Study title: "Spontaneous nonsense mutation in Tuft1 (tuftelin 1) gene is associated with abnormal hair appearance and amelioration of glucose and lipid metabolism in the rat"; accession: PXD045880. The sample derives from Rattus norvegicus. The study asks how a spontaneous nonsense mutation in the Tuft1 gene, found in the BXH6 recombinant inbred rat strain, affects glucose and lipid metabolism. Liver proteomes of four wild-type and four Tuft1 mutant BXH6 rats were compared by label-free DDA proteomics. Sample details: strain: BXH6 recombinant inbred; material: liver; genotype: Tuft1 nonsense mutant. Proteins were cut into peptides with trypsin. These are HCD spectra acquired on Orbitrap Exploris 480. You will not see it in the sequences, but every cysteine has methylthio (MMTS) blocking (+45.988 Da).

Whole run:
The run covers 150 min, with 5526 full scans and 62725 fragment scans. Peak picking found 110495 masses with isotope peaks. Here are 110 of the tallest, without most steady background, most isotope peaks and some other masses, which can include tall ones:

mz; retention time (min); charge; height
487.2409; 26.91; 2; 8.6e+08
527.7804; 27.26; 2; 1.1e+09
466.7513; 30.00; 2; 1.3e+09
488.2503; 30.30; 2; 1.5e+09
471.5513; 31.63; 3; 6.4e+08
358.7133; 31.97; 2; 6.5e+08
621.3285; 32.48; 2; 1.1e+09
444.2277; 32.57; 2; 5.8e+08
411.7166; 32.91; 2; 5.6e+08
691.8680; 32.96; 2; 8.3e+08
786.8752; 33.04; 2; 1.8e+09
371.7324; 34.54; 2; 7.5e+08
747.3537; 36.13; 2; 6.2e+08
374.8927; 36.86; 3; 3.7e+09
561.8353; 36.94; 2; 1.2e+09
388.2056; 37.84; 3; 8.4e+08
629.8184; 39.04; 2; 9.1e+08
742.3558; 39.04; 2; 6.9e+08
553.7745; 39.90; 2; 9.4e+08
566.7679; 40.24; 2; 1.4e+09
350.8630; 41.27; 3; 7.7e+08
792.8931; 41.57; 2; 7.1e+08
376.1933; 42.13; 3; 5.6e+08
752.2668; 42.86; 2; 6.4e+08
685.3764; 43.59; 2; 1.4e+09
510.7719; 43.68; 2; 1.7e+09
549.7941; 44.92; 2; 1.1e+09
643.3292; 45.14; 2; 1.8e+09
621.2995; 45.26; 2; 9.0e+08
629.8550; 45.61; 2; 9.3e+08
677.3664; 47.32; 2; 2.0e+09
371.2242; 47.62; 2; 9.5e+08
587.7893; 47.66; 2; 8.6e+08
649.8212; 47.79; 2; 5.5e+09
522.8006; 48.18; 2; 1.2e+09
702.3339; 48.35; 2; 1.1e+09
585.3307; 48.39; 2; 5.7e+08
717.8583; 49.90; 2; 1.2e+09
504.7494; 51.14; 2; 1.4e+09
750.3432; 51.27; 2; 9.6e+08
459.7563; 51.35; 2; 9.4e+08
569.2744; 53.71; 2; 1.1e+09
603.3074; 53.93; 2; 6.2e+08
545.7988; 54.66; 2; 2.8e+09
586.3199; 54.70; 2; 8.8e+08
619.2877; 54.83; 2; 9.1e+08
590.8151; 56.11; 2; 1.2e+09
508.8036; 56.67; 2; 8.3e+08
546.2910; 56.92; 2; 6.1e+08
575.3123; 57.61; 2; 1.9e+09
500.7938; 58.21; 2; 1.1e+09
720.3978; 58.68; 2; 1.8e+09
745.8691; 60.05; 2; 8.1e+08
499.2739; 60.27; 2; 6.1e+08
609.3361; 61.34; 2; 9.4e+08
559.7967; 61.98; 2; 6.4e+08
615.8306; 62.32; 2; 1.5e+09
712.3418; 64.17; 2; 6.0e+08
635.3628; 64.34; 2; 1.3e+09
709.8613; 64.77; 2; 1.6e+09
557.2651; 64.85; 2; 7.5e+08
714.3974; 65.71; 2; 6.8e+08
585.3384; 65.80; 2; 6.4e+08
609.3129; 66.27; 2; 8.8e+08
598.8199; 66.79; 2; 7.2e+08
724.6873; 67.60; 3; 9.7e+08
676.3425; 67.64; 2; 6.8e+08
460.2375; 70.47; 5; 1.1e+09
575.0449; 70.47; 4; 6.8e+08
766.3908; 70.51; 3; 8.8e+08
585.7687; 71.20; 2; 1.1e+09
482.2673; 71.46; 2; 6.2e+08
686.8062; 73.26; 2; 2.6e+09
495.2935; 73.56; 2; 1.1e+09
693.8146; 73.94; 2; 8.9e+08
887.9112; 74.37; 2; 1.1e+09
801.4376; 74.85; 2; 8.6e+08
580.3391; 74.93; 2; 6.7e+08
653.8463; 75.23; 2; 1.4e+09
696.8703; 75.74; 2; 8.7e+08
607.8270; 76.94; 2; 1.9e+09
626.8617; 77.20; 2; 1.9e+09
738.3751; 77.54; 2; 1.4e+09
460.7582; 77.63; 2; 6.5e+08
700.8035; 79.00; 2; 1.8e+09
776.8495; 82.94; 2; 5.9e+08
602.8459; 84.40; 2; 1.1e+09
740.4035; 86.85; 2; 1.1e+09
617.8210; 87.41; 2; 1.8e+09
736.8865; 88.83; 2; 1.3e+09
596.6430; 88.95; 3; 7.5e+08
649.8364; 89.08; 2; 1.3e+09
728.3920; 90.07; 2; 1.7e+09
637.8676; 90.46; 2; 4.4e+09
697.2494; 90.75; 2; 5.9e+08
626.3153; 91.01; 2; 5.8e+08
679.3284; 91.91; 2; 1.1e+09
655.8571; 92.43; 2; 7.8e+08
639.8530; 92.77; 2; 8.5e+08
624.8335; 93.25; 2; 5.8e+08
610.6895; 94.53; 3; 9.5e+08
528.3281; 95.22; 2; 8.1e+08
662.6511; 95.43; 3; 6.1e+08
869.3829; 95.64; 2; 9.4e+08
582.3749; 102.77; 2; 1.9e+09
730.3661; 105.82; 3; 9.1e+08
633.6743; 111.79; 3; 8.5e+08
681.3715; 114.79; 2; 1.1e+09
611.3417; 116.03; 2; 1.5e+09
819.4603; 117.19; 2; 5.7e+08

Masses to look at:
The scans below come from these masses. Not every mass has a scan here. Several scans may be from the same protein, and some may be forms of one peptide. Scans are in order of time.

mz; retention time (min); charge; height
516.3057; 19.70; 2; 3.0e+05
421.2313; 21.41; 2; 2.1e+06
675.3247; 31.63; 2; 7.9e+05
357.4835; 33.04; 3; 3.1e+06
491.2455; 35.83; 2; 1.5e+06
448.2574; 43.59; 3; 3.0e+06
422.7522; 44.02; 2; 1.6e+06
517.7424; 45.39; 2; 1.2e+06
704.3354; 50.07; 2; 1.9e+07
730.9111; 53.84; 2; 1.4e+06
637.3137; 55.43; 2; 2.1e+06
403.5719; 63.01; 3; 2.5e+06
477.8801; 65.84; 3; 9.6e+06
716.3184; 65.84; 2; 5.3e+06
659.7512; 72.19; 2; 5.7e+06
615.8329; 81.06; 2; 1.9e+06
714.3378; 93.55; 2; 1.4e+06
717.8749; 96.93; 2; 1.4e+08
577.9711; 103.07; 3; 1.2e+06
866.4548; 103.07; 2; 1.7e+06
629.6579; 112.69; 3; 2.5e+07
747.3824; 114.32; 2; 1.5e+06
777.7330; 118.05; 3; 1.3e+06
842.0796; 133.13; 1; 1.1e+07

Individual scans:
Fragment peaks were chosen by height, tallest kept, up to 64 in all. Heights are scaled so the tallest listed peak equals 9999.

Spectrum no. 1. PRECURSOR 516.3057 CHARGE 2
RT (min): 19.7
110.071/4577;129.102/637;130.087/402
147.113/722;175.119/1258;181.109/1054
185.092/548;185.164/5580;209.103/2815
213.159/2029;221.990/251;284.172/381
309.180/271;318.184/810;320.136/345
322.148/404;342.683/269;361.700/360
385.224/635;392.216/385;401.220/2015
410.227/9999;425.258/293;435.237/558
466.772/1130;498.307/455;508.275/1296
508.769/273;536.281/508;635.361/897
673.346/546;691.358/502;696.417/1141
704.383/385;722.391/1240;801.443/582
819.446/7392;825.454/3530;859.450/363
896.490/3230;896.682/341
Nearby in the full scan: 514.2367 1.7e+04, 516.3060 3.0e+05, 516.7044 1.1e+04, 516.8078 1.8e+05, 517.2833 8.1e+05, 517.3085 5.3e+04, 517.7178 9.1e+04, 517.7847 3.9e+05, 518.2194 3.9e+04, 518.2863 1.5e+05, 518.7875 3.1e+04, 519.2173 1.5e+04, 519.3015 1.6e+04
Suggested sequence: VLPSHITHK
Estimated confidence: 0.99
Lower-ranked matches: none in contention
Peak identities:
110.071	immonium H
129.102	y1-H2O
130.087	y1-NH3
147.113	y1
185.092	PS internal
185.164	a2
213.159	b2
284.172	y2
309.180	y5-H2O++
318.184	y5++
322.148	PSH internal
361.700	y6++
401.220	y7-H2O++
410.227	y7++
435.237	LPSH internal
466.772	y8++
498.307	y4
536.281	PSHIT internal
635.361	y5
704.383	y6-H2O
722.391	y6
801.443	y7-H2O
819.446	y7
Looks chimeric with: HAEGTILHR [z=2] - y1 175.119, b2 209.103, y3 425.258, y6 696.417, y7 825.454, y8 896.490

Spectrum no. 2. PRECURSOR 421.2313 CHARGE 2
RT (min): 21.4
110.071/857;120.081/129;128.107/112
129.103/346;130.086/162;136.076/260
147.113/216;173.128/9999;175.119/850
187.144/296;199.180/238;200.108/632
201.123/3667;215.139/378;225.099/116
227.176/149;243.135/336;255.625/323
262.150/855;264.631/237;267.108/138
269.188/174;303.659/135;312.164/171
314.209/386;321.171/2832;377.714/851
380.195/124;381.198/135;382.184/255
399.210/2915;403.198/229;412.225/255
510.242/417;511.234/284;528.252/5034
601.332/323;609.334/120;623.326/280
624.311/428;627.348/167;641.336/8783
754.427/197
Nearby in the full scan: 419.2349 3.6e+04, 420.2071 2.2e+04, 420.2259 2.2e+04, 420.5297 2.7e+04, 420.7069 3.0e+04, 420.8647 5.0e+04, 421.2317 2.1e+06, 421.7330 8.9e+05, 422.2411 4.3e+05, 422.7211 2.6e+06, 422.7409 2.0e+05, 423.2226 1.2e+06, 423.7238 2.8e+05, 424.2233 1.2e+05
Suggested sequence: SLLEHSR
Estimated confidence: 0.99
Lower-ranked matches: none in contention
Peak identities:
110.071	immonium H
173.128	a2
175.119	y1
199.180	LL-CO internal
201.123	b2
215.139	LE-CO internal
225.099	HS internal
227.176	LL internal
243.135	LE internal
255.625	y4-H2O++
262.150	y2
264.631	y4++
267.108	EH internal
312.164	y5-H2O++
314.209	b3
321.171	y5++
377.714	y6++
380.195	LEH internal
381.198	y3-H2O
382.184	y3-NH3
399.210	y3
412.225	precursor-H2O++
510.242	y4-H2O
528.252	y4
623.326	y5-H2O
624.311	y5-NH3
641.336	y5
754.427	y6

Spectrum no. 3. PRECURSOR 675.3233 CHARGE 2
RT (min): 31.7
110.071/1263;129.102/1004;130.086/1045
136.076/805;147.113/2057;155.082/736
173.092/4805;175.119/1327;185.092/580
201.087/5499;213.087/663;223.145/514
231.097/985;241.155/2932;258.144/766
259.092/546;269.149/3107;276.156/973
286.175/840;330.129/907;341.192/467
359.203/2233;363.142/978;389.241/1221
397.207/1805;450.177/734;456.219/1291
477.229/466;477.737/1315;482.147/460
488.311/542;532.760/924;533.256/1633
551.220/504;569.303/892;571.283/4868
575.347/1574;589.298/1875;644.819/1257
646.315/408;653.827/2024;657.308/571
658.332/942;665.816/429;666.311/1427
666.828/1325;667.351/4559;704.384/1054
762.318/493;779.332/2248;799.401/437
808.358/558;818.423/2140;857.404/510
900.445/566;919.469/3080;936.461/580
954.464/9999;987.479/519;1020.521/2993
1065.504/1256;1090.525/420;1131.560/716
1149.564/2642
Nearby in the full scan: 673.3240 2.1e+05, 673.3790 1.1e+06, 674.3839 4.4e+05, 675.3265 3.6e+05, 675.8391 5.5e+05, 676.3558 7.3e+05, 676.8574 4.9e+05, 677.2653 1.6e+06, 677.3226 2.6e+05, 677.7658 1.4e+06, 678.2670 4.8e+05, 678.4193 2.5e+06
Suggested sequence: AEETTNESVLEK
Estimated confidence: 0.99
Lower-ranked matches: none in contention
Peak identities:
129.102	y1-H2O
130.086	y1-NH3
147.113	y1
173.092	a2
201.087	b2
258.144	y2-H2O
276.156	y2
330.129	b3
389.241	y3
488.311	y4
575.347	y5
666.311	precursor-H2O++
704.384	y6
818.423	y7
919.469	y8
1020.521	y9
1131.560	y10-H2O
1149.564	y10

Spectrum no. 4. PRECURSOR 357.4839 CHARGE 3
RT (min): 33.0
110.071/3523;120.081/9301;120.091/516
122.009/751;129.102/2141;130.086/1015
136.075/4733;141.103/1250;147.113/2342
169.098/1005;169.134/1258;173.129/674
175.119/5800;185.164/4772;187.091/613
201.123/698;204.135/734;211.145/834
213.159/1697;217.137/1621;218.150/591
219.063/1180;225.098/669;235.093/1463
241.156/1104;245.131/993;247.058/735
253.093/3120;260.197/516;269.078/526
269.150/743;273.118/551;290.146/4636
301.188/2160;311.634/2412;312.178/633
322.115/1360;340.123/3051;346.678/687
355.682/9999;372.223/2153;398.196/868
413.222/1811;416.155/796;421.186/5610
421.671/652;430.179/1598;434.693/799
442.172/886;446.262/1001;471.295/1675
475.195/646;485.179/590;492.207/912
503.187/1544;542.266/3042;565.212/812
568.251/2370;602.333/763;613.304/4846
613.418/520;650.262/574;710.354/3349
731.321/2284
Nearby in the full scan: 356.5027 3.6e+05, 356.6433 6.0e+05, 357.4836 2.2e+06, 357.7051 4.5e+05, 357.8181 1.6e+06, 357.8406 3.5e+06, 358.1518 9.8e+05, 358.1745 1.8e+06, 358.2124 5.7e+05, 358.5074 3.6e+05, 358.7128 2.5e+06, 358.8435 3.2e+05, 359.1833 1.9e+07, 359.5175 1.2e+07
Suggested sequence: SDHYFMDR
Estimated confidence: 0.99
Lower-ranked matches: none in contention
Peak identities:
110.071	immonium H
120.081	immonium F
136.075	immonium Y
175.119	y1
273.118	y2-NH3
290.146	y2
322.115	b3-H2O
340.123	b3
416.155	DHY internal
421.186	y3
434.693	y6++
475.195	a4
485.179	b4-H2O
492.207	y7++
503.187	b4
568.251	y4
650.262	b5
731.321	y5

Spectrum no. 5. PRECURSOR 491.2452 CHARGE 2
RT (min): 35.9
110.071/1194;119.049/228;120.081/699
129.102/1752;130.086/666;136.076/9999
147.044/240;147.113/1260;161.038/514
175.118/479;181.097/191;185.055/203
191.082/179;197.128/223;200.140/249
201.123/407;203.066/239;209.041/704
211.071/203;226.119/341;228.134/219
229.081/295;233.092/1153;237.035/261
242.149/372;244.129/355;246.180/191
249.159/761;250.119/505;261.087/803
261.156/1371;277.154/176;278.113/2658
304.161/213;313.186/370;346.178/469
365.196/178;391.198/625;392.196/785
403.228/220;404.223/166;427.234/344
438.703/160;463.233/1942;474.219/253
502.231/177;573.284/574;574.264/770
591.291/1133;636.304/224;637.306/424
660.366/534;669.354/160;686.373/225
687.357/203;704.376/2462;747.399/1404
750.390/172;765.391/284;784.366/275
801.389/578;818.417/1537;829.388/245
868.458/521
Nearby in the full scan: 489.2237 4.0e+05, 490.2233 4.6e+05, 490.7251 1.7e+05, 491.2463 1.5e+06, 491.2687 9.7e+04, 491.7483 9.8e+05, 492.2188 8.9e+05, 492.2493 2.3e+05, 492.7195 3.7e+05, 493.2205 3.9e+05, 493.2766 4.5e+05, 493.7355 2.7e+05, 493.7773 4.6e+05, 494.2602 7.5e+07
Suggested sequence: YNLQAMNK
Estimated confidence: 0.99
Lower-ranked matches: none in contention
Peak identities:
129.102	y1-H2O
130.086	y1-NH3
136.076	immonium Y
147.113	y1
200.140	NL-CO internal
228.134	NL internal
242.149	LQ internal
244.129	y2-NH3
250.119	a2
261.087	b2-NH3
261.156	y2
278.113	b2
313.186	LQA internal
391.198	b3
392.196	y3
463.233	y4
502.231	b4-NH3
574.264	y5-NH3
591.291	y5
704.376	y6
801.389	y7-NH3
818.417	y7

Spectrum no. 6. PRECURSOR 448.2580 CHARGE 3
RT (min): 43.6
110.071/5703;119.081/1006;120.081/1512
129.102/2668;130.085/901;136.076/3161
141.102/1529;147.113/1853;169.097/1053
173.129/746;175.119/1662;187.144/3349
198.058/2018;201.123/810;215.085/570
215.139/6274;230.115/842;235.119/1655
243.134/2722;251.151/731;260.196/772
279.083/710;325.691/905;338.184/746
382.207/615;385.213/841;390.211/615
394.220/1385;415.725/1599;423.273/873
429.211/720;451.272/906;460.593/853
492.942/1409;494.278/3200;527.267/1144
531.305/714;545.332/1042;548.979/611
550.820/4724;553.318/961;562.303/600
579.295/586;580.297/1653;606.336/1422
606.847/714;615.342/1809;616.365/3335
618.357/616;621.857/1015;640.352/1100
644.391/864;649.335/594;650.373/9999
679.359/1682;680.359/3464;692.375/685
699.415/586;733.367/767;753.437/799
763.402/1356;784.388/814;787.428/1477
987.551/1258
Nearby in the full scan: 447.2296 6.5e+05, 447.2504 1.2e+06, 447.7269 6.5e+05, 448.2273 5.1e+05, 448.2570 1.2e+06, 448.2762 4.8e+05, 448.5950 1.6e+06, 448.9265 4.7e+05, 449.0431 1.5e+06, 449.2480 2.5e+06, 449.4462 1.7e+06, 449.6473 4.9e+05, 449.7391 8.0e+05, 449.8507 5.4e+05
Suggested sequence: LELSLHPHQLR
Estimated confidence: 0.99
Lower-ranked matches: none in contention
Peak identities:
110.071	immonium H
173.129	LS-CO internal
175.119	y1
201.123	LS internal
215.139	a2
235.119	HP internal
243.134	b2
251.151	LH internal
325.691	y5++
338.184	SLH internal
394.220	y6++
494.278	y8++
550.820	y9++
553.318	y4
606.336	y10-H2O++
615.342	y10++
650.373	y5
787.428	y6
987.551	y8

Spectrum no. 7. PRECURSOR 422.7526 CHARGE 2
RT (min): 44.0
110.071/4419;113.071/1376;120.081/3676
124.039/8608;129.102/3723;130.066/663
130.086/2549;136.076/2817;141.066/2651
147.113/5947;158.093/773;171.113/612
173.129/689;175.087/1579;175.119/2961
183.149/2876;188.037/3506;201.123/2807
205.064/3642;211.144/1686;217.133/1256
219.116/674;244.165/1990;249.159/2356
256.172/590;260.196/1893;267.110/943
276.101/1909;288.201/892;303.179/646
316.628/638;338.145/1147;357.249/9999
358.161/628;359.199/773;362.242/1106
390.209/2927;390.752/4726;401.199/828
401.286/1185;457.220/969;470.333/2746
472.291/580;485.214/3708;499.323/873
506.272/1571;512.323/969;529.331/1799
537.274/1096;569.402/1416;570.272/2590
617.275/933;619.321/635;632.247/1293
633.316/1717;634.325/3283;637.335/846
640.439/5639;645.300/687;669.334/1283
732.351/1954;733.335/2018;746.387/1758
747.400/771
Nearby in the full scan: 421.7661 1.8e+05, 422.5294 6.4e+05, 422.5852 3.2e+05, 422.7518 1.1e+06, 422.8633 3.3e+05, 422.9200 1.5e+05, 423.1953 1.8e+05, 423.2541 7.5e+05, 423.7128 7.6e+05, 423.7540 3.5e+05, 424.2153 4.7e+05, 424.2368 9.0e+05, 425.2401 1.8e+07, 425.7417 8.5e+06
Suggested sequence: GM(ox)AVIPLK
Estimated confidence: 0.99
Lower-ranked matches: none in contention
Peak identities:
129.102	y1-H2O
130.086	y1-NH3
141.066	b2-CH4SO
147.113	y1
205.064	b2
260.196	y2
276.101	b3
357.249	y3
390.752	precursor-CH4SO++
470.333	y4
569.402	y5
640.439	y6

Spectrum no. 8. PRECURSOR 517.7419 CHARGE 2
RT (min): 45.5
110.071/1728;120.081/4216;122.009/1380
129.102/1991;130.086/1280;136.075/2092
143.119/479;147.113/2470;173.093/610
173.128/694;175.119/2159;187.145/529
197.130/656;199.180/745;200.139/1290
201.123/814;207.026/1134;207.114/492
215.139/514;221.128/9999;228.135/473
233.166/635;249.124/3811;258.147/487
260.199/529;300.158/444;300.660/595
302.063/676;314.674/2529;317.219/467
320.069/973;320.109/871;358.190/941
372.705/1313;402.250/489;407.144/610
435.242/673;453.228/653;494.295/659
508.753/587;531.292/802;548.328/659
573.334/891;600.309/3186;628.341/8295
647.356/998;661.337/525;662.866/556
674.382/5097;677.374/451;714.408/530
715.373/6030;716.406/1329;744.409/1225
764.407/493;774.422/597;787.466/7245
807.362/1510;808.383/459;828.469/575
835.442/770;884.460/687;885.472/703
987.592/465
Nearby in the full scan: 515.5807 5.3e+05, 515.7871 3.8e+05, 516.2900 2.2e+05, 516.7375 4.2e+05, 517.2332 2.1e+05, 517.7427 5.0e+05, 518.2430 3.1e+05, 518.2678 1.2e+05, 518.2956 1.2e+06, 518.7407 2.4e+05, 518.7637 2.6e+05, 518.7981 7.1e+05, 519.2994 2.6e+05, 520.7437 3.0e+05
Suggested sequence: CGLSPEQVR
Estimated confidence: 0.99
Lower-ranked matches: none in contention
Peak identities:
122.009	a1
175.119	y1
207.026	b2
258.147	GLS internal
314.674	y5++
320.109	b3
358.190	y6++
402.250	y3
407.144	b4
531.292	y4
628.341	y5
715.373	y6
828.469	y7
885.472	y8

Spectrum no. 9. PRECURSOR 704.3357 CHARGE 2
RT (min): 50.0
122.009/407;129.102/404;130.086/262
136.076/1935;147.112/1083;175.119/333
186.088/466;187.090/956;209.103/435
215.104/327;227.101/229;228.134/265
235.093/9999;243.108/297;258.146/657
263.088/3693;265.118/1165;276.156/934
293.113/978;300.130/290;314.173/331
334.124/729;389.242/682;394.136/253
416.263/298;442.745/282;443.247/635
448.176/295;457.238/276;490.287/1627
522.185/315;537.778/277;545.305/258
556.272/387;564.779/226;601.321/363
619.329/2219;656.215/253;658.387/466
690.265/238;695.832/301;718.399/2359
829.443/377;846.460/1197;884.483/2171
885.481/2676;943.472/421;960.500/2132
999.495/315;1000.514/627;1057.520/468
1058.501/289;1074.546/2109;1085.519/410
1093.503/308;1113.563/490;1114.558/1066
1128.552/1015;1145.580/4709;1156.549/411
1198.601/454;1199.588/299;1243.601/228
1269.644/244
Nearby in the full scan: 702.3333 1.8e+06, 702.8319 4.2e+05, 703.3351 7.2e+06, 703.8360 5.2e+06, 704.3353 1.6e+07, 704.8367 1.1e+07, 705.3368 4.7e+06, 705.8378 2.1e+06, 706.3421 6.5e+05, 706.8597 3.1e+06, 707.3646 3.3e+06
Suggested sequence: CIANNQVETLEK
Estimated confidence: 0.99
Lower-ranked matches: none in contention
Peak identities:
122.009	a1
129.102	y1-H2O
130.086	y1-NH3
147.112	y1
186.088	AN internal
228.134	QV internal
235.093	a2
243.108	NQ internal
258.146	y2-H2O
263.088	b2
276.156	y2
300.130	ANN internal
334.124	b3
389.242	y3
443.247	VETL internal
448.176	b4
490.287	y4
537.778	y9++
564.779	y10-NH3++
601.321	y5-H2O
619.329	y5
690.265	b6
695.832	precursor-NH3++
718.399	y6
829.443	y7-NH3
846.460	y7
943.472	y8-NH3
960.500	y8
1057.520	y9-NH3
1074.546	y9
1128.552	y10-NH3
1145.580	y10

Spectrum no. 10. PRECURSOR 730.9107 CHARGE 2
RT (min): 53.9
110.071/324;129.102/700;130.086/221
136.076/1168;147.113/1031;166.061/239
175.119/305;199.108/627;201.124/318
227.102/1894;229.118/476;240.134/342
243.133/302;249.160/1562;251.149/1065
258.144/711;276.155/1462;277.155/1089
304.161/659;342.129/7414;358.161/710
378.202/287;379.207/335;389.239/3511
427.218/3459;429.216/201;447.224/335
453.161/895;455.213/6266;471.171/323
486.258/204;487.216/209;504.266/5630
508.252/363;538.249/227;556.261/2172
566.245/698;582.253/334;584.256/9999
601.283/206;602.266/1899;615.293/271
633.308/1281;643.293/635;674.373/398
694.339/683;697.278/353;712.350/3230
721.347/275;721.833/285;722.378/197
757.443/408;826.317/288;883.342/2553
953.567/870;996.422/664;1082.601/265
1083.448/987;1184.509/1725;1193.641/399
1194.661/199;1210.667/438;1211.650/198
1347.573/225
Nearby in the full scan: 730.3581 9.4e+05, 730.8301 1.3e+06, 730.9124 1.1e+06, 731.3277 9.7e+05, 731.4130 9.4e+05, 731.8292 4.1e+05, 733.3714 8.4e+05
Suggested sequence: LHQEPVPTDLALK
Estimated confidence: 0.90
Lower-ranked matches: none in contention
Peak identities:
110.071	immonium H
129.102	y1-H2O
130.086	y1-NH3
147.113	y1
251.149	b2
379.207	b3
508.252	b4
674.373	y12++
757.443	y7
953.567	y9
1082.601	y10
1193.641	y11-NH3
1210.667	y11
Looks chimeric with: IYTSIGEDYDER [z=2] - y1 175.119, b2 277.155, y2 304.161, b3 378.202, y4 582.253, y5 697.278, y6 826.317, y7 883.342, y8 996.422, y10 1184.509, y11 1347.573

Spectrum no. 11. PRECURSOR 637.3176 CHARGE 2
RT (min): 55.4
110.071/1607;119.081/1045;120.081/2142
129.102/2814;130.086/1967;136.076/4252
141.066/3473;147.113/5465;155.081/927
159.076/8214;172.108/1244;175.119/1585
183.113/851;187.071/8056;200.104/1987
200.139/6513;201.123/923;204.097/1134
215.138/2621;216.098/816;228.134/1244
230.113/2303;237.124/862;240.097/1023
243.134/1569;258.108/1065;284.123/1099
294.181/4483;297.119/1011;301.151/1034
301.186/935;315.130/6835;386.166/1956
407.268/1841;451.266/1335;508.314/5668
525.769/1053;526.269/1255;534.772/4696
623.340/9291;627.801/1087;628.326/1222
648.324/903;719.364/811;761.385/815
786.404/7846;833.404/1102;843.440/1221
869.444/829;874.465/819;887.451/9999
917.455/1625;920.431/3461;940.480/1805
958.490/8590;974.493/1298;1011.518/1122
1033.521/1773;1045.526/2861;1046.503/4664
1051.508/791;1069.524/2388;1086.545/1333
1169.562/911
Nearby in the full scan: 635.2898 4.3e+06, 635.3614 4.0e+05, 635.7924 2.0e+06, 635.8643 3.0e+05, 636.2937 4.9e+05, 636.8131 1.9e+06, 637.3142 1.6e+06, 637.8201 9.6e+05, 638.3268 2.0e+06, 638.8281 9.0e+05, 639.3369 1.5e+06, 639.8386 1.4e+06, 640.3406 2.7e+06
Suggested sequence: NIEDNAEEVIK
Estimated confidence: 0.90
Lower-ranked matches: none in contention
Peak identities:
129.102	y1-H2O
130.086	y1-NH3
147.113	y1
200.139	a2
228.134	b2
917.455	y8
1046.503	y9

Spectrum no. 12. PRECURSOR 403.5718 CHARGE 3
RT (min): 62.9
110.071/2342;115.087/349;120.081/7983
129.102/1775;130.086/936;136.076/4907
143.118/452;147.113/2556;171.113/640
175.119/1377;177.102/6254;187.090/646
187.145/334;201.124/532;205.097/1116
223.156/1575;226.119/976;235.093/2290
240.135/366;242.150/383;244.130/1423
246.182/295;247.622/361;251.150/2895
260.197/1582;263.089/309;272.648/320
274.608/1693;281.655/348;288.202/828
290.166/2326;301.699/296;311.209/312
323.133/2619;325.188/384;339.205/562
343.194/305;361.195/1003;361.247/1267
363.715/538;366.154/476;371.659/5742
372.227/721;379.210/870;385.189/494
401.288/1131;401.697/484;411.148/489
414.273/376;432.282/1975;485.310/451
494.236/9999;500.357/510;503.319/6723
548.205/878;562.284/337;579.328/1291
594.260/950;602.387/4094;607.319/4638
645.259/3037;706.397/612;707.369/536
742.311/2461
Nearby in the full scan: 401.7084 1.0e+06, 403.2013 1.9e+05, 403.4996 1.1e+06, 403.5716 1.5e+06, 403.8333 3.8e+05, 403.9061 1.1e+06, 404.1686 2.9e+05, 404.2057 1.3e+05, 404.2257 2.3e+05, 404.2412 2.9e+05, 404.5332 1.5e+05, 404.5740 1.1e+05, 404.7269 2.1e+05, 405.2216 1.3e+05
Suggested sequence: HIQDIVAATLK
Estimated confidence: 0.99
Lower-ranked matches: none in contention
Peak identities:
110.071	immonium H
129.102	y1-H2O
130.086	y1-NH3
143.118	VA-CO internal
147.113	y1
171.113	VA internal
223.156	a2
226.119	AAT-H2O internal
242.150	IQ internal
244.130	AAT internal
247.622	b4++
251.150	b2
260.197	y2
301.699	y6++
361.195	b3-H2O
361.247	y3
379.210	b3
414.273	y4-H2O
432.282	y4
485.310	y5-H2O
494.236	b4
503.319	y5
579.328	a5
602.387	y6
607.319	b5
Looks chimeric with: HNNLDLVIIR [z=3] - y1 175.119, y2 288.202, b3 366.154, y3 401.288, y4 500.357, b5 594.260

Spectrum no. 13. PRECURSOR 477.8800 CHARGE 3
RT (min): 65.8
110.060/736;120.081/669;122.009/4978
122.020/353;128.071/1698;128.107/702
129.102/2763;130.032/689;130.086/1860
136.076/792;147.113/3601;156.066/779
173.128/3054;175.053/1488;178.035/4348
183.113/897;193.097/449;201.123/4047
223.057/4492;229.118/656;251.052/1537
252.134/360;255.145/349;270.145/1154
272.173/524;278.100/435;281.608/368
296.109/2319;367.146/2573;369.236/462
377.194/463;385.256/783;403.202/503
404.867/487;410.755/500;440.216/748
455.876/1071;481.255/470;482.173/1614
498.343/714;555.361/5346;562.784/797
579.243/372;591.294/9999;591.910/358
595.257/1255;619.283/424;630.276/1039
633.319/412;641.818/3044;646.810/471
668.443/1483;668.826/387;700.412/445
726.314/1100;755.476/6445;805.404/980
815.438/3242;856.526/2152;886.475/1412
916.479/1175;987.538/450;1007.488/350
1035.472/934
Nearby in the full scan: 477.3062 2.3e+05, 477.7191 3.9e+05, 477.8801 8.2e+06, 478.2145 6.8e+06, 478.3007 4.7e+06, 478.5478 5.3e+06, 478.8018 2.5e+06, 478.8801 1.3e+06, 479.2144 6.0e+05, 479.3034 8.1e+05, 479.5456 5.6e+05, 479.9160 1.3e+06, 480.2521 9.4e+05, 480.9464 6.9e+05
Suggested sequence: CTGYRPIIDACK
Estimated confidence: 0.99
Lower-ranked matches: none in contention
Peak identities:
122.009	a1
129.102	y1-H2O
130.086	y1-NH3
136.076	immonium Y
147.113	y1
201.123	ID-CO internal
223.057	a2
229.118	ID internal
251.052	b2
278.100	y2-H2O
296.109	y2
367.146	y3
377.194	GYR internal
403.202	y7++
481.255	y8++
482.173	y4
562.784	y9++
591.294	y10++
595.257	y5
641.818	y11++

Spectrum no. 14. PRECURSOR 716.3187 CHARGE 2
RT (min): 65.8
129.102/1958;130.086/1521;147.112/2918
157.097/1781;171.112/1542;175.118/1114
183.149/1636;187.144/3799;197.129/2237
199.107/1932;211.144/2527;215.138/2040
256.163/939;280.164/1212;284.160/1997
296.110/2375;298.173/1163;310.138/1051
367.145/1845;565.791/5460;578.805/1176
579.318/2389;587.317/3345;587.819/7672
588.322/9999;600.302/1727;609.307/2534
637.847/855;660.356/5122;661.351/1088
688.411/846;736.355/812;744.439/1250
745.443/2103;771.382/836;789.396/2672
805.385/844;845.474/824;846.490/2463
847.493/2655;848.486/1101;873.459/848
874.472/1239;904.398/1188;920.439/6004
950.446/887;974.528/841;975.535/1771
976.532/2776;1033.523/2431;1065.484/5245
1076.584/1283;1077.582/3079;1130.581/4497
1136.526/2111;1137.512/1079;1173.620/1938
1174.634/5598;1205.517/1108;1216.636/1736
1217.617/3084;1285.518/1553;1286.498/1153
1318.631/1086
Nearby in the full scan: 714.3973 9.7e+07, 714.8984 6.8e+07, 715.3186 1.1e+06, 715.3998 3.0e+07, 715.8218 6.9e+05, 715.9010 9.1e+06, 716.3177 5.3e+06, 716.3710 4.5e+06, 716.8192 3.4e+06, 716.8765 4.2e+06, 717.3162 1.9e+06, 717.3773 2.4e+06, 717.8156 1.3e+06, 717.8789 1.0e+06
The same neutral mass as scan 13, in a different charge state and at about the same time. The peaks in common include that scan's y1, y2 and y3.
Suggested sequence: CTGYRPIIDACK
Estimated confidence: 0.90
Lower-ranked matches: none in contention
Peak identities:
129.102	y1-H2O
130.086	y1-NH3
147.112	y1
296.110	y2
367.145	y3
805.385	y7
950.446	b8
1065.484	b9
1136.526	b10
1285.518	b11
Looks chimeric with: ITSPLMEPSSIEK [z=2] - b2 215.138, y6 660.356, y7 789.396, y8 920.439, y9 1033.523, y10 1130.581

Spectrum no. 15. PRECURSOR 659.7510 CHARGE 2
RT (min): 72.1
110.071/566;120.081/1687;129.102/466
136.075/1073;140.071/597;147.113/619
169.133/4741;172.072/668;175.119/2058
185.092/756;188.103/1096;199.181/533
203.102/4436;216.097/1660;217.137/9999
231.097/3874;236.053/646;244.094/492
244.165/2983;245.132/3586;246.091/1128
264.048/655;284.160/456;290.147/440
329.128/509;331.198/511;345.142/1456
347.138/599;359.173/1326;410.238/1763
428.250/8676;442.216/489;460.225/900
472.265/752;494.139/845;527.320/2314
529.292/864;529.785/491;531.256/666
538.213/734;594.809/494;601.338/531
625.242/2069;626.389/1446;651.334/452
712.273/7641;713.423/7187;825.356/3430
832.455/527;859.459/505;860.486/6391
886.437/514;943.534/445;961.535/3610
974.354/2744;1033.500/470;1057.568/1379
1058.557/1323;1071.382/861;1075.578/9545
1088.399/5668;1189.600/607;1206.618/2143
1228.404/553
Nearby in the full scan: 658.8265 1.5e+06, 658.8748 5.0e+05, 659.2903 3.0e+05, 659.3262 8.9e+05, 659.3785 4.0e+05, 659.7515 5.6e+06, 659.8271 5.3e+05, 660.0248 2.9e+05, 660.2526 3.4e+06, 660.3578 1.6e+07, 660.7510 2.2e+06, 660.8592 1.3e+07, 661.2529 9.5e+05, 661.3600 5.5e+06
Suggested sequence: TENCLSSCVDR
Estimated confidence: 0.99
Lower-ranked matches: none in contention
Peak identities:
175.119	y1
203.102	a2
231.097	b2
290.147	y2
345.142	b3
494.139	b4
538.213	y4
625.242	y5
712.273	y6
825.356	y7
974.354	y8
1071.382	y9-NH3
1088.399	y9
Looks chimeric with: IMNTFSVVPSPK [z=2] - y1 147.113, y2 244.165, b2 245.132, y3 331.198, b3 359.173, y4 428.250, b4 460.225, y5 527.320, y6 626.389, y7 713.423, y8 860.486, y9 961.535, y10 1075.578, y11 1206.618

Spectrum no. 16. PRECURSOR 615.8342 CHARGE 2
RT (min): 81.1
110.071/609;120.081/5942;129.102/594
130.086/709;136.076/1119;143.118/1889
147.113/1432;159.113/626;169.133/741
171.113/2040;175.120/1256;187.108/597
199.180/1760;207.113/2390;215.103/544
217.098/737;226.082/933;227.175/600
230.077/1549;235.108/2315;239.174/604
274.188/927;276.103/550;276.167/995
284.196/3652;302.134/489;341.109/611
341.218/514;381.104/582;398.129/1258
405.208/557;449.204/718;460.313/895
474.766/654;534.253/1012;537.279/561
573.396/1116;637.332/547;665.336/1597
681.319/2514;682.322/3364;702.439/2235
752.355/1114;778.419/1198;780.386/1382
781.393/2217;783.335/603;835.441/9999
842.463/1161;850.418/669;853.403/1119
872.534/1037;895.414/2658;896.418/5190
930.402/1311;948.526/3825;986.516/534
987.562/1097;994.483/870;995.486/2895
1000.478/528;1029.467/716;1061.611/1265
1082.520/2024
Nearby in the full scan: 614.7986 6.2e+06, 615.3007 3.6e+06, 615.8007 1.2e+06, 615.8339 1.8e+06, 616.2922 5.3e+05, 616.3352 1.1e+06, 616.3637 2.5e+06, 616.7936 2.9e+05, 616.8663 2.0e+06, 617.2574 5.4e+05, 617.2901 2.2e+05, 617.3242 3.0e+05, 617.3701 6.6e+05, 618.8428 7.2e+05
Suggested sequence: ENDGLEISLIK
Estimated confidence: 0.90
Lower-ranked matches: none in contention
Peak identities:
129.102	y1-H2O
130.086	y1-NH3
147.113	y1
226.082	b2-H2O
341.109	b3-H2O
398.129	b4-H2O
460.313	y4
573.396	y5
702.439	y6
872.534	y8
987.562	y9
Looks chimeric with: FSVDVFEETR [z=2] - y1 175.120, b2 235.108, y2 276.167, y3 405.208, b4 449.204, y4 534.253, y5 681.319, y6 780.386, y7 895.414, y8 994.483

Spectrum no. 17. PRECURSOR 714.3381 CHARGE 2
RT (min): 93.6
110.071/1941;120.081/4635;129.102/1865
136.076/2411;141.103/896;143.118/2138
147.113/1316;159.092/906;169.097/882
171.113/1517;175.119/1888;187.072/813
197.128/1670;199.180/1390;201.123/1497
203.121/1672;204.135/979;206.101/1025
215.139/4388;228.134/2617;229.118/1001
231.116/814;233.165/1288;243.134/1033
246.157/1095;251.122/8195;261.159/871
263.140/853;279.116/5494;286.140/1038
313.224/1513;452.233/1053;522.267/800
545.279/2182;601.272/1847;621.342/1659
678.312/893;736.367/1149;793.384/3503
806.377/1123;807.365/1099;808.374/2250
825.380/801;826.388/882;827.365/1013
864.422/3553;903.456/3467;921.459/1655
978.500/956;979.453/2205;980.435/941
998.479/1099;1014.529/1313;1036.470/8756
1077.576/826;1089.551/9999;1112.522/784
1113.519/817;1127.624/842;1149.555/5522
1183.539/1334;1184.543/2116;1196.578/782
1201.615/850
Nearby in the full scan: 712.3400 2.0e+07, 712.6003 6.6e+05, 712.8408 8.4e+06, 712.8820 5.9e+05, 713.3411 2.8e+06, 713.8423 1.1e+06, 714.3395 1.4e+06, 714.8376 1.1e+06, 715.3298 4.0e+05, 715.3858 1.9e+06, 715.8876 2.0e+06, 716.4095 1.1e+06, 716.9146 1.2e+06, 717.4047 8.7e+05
Suggested sequence: MFLGDAGDVFEAR
Estimated confidence: 0.99
Lower-ranked matches: none in contention
Peak identities:
120.081	immonium F
175.119	y1
246.157	y2
251.122	a2
279.116	b2
286.140	LGD internal
522.267	y4
621.342	y5
736.367	y6
793.384	y7
864.422	y8
979.453	y9
1036.470	y10
1149.555	y11

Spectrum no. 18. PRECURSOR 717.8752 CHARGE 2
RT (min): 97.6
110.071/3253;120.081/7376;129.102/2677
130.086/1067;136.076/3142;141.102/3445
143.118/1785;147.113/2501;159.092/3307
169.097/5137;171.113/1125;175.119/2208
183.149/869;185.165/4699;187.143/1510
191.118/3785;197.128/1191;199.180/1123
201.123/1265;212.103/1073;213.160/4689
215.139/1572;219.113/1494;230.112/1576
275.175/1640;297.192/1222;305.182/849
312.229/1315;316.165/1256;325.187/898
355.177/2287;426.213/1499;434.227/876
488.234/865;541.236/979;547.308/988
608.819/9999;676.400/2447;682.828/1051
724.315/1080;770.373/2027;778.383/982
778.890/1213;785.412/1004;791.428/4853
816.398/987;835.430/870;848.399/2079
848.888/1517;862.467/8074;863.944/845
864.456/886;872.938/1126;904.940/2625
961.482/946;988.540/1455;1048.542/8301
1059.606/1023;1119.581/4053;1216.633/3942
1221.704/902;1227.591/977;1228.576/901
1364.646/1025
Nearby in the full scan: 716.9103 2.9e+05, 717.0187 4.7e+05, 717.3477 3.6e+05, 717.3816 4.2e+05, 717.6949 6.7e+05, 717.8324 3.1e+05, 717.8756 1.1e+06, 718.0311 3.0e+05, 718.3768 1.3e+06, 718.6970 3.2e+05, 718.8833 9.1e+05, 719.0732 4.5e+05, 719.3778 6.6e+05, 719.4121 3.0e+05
Suggested sequence: AFPAWADTSILSR
Estimated confidence: 0.99
Lower-ranked matches: none in contention
Peak identities:
120.081	immonium F
141.102	PA-CO internal
159.092	immonium W
169.097	PA internal
175.119	y1
191.118	a2
201.123	SI internal
219.113	b2
316.165	b3
355.177	PAW internal
426.213	PAWA internal
608.819	y11++
676.400	y6
791.428	y7
862.467	y8
1048.542	y9
1119.581	y10
1216.633	y11

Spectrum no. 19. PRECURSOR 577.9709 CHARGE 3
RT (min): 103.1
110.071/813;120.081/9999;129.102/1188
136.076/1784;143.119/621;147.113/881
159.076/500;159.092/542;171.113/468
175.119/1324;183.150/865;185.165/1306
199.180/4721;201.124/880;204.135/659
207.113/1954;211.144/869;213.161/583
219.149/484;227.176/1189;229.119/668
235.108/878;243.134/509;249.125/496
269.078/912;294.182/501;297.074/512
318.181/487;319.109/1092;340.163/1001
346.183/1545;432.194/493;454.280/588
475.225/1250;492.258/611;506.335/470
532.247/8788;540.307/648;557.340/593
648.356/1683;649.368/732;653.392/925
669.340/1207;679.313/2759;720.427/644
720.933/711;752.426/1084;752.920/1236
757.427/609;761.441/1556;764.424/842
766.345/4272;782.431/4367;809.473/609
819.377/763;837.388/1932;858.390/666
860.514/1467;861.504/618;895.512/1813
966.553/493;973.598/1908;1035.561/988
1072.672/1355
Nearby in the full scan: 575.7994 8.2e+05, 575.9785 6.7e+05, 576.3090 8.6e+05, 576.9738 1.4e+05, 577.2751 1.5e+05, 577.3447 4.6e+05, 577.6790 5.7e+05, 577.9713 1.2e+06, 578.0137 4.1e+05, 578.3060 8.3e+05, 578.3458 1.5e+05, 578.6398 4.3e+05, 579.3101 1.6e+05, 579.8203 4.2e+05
Suggested sequence: LPLTVEEIASFGEGNR
Estimated confidence: 0.99
Lower-ranked matches: none in contention
Peak identities:
120.081	immonium F
159.076	AS internal
175.119	y1
183.150	a2
201.124	TV internal
207.113	SF-CO internal
211.144	b2
229.119	VE internal
235.108	SF internal
243.134	EI internal
340.163	y6++
346.183	y3
475.225	y4
506.335	b5-H2O
532.247	y5
540.307	PLTVE internal
653.392	b6
679.313	y6
764.424	b7-H2O
766.345	y7
782.431	b7
819.377	y8-H2O
837.388	y8
895.512	b8
966.553	b9
1035.561	b10-H2O

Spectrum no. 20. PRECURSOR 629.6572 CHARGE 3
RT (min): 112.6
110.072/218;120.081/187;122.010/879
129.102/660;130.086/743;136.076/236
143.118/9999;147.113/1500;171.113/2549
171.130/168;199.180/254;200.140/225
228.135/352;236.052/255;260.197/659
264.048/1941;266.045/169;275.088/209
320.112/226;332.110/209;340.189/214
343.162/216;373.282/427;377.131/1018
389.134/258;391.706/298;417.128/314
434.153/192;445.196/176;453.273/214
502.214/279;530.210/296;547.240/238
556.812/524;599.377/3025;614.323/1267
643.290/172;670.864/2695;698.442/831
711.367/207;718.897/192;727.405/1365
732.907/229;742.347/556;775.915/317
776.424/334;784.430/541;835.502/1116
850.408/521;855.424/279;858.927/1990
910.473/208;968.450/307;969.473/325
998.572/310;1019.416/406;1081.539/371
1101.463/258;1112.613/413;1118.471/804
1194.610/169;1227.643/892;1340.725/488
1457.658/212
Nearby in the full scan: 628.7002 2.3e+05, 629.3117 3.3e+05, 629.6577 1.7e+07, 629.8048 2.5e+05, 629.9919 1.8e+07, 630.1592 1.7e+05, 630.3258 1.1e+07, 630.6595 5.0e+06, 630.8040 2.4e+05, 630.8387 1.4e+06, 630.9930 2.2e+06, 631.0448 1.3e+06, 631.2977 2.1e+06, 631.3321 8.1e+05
Suggested sequence: GICNLLDNYHVPELIK
Estimated confidence: 0.99
Lower-ranked matches: none in contention
Peak identities:
110.072	immonium H
129.102	y1-H2O
130.086	y1-NH3
136.076	immonium Y
143.118	a2
147.113	y1
171.113	b2
200.140	NL-CO internal
228.135	NL internal
236.052	CN-CO internal
260.197	y2
264.048	CN internal
320.112	b3
340.189	PEL internal
343.162	LDN internal
373.282	y3
377.131	ICN internal
417.128	b4-NH3
434.153	b4
453.273	PELI internal
530.210	b5-NH3
547.240	b5
556.812	y9++
599.377	y5
614.323	y10++
643.290	b6-NH3
670.864	y11++
698.442	y6
718.897	y12-NH3++
727.405	y12++
775.915	y13-NH3++
776.424	y13-NH3++ iso1
784.430	y13++
835.502	y7
850.408	y14-NH3++
858.927	y14++
998.572	y8
1112.613	y9
1227.643	y10
1340.725	y11

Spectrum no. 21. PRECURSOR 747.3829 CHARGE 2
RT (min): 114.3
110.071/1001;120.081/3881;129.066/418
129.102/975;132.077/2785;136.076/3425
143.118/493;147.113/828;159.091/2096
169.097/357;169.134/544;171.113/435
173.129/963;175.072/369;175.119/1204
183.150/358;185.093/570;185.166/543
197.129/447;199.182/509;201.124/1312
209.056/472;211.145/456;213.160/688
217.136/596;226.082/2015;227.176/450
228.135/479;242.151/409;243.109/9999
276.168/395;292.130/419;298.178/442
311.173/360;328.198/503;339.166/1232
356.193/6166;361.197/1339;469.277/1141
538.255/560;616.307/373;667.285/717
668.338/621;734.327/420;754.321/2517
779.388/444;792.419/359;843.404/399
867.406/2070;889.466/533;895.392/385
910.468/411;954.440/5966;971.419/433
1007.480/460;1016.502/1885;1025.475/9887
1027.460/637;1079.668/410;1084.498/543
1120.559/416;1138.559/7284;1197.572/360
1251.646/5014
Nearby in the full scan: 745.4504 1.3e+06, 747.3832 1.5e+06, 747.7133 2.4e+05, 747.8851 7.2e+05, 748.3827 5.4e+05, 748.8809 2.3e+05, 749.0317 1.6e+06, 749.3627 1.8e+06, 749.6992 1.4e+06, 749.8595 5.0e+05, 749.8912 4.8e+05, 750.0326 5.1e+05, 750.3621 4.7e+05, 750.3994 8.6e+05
Suggested sequence: NQLLASLSECLTR
Estimated confidence: 0.99
Lower-ranked matches: none in contention
Peak identities:
173.129	SL-CO internal
175.119	y1
199.182	LL-CO internal
201.124	SL internal
226.082	b2-NH3
227.176	LL internal
242.151	QL internal
243.109	b2
276.168	y2
328.198	a3
339.166	b3-NH3
356.193	b3
469.277	b4
667.285	y5
754.321	y6
867.406	y7
954.440	y8
1025.475	y9
1120.559	y10-H2O
1138.559	y10
1251.646	y11

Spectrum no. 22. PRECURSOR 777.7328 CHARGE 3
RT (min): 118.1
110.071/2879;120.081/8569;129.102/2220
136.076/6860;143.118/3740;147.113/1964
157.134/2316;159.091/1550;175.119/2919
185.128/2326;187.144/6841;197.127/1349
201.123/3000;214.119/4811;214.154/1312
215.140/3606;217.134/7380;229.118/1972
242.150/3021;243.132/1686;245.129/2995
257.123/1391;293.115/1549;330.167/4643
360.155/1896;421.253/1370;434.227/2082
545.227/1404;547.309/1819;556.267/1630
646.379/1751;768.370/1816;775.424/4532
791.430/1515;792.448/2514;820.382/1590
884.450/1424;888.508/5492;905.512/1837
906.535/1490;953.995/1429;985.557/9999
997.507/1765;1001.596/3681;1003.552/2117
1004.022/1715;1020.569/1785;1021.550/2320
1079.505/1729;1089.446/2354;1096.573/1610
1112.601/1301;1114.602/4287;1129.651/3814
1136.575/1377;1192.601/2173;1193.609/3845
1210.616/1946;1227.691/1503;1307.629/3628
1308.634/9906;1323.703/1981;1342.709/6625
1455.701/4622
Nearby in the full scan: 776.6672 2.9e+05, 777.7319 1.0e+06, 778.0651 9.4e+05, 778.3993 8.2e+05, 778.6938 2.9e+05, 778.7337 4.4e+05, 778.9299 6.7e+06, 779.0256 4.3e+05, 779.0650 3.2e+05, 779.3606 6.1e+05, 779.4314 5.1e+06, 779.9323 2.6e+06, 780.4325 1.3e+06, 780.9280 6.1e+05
Suggested sequence: ALENQCQQQIQLIEVLSAEK
Estimated confidence: 0.99
Lower-ranked matches: none in contention
Peak identities:
129.102	y1-H2O
147.113	y1
157.134	a2
185.128	b2
330.167	y3-NH3
434.227	y4
547.309	y5
556.267	b5
646.379	y6
775.424	y7
888.508	y8
1001.596	y9
1089.446	b9
1129.651	y10

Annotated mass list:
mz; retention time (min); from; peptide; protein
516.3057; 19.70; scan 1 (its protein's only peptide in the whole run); VLPSHITHK; Sowahc (rests on one peptide)
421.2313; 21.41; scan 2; SLLEHSR; Mybbp1a
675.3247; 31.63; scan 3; AEETTNESVLEK; Nasp
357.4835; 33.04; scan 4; SDHYFMDR; Lrpprc
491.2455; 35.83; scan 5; YNLQAMNK; Mybbp1a
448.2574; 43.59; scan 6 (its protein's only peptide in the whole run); LELSLHPHQLR; Trip4 (rests on one peptide)
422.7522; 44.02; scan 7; GM(ox)AVIPLK; Aox1
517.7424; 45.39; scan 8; CGLSPEQVR; Aox1
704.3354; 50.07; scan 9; CIANNQVETLEK; Lrpprc
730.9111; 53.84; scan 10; LHQEPVPTDLALK; Fyco1
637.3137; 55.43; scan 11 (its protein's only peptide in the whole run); NIEDNAEEVIK; Smc4 (rests on one peptide)
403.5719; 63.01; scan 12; HIQDIVAATLK; Aox1
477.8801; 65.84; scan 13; CTGYRPIIDACK; Aox1
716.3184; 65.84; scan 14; CTGYRPIIDACK; Aox1
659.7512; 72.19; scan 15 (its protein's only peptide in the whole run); TENCLSSCVDR; Timm8b (rests on one peptide)
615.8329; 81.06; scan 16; ENDGLEISLIK; Nudcd1
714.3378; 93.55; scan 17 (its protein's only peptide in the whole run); MFLGDAGDVFEAR; Nup58 (rests on one peptide)
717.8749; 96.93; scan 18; AFPAWADTSILSR; Aldh6a1
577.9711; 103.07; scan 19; LPLTVEEIASFGEGNR; Fyco1
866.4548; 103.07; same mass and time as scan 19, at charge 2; LPLTVEEIASFGEGNR; Fyco1
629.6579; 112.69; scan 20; GICNLLDNYHVPELIK; Lrpprc
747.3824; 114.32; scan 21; NQLLASLSECLTR; Fyco1
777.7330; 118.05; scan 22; ALENQCQQQIQLIEVLSAEK; Fyco1
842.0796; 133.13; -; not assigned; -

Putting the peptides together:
- Scans 2 and 5: 2 peptides of Myb-binding protein 1A (Mybbp1a, O35821). These scans cover residues 25-31 and 117-124 of its 1344 residues.
- Scans 4, 9 and 20: 3 peptides of Leucine-rich PPR motif-containing protein, mitochondrial (Lrpprc, Q5SGE0). These scans cover residues 295-302, 624-639 and 929-940 of its 1392 residues.
- Scans 7, 8, 12, 13 and 14: 4 peptides of Aldehyde oxidase 1 (Aox1, Q9Z0U5). These scans cover residues 150-161, 775-785, 938-946 and 1001-1008 of its 1333 residues.
- Scans 10, 19, 21 and 22: 4 peptides of FYVE and coiled-coil domain-containing protein 1 (Fyco1, D3Z9D2). These scans cover residues 352-364, 377-389, 710-729 and 1323-1338 of its 1451 residues.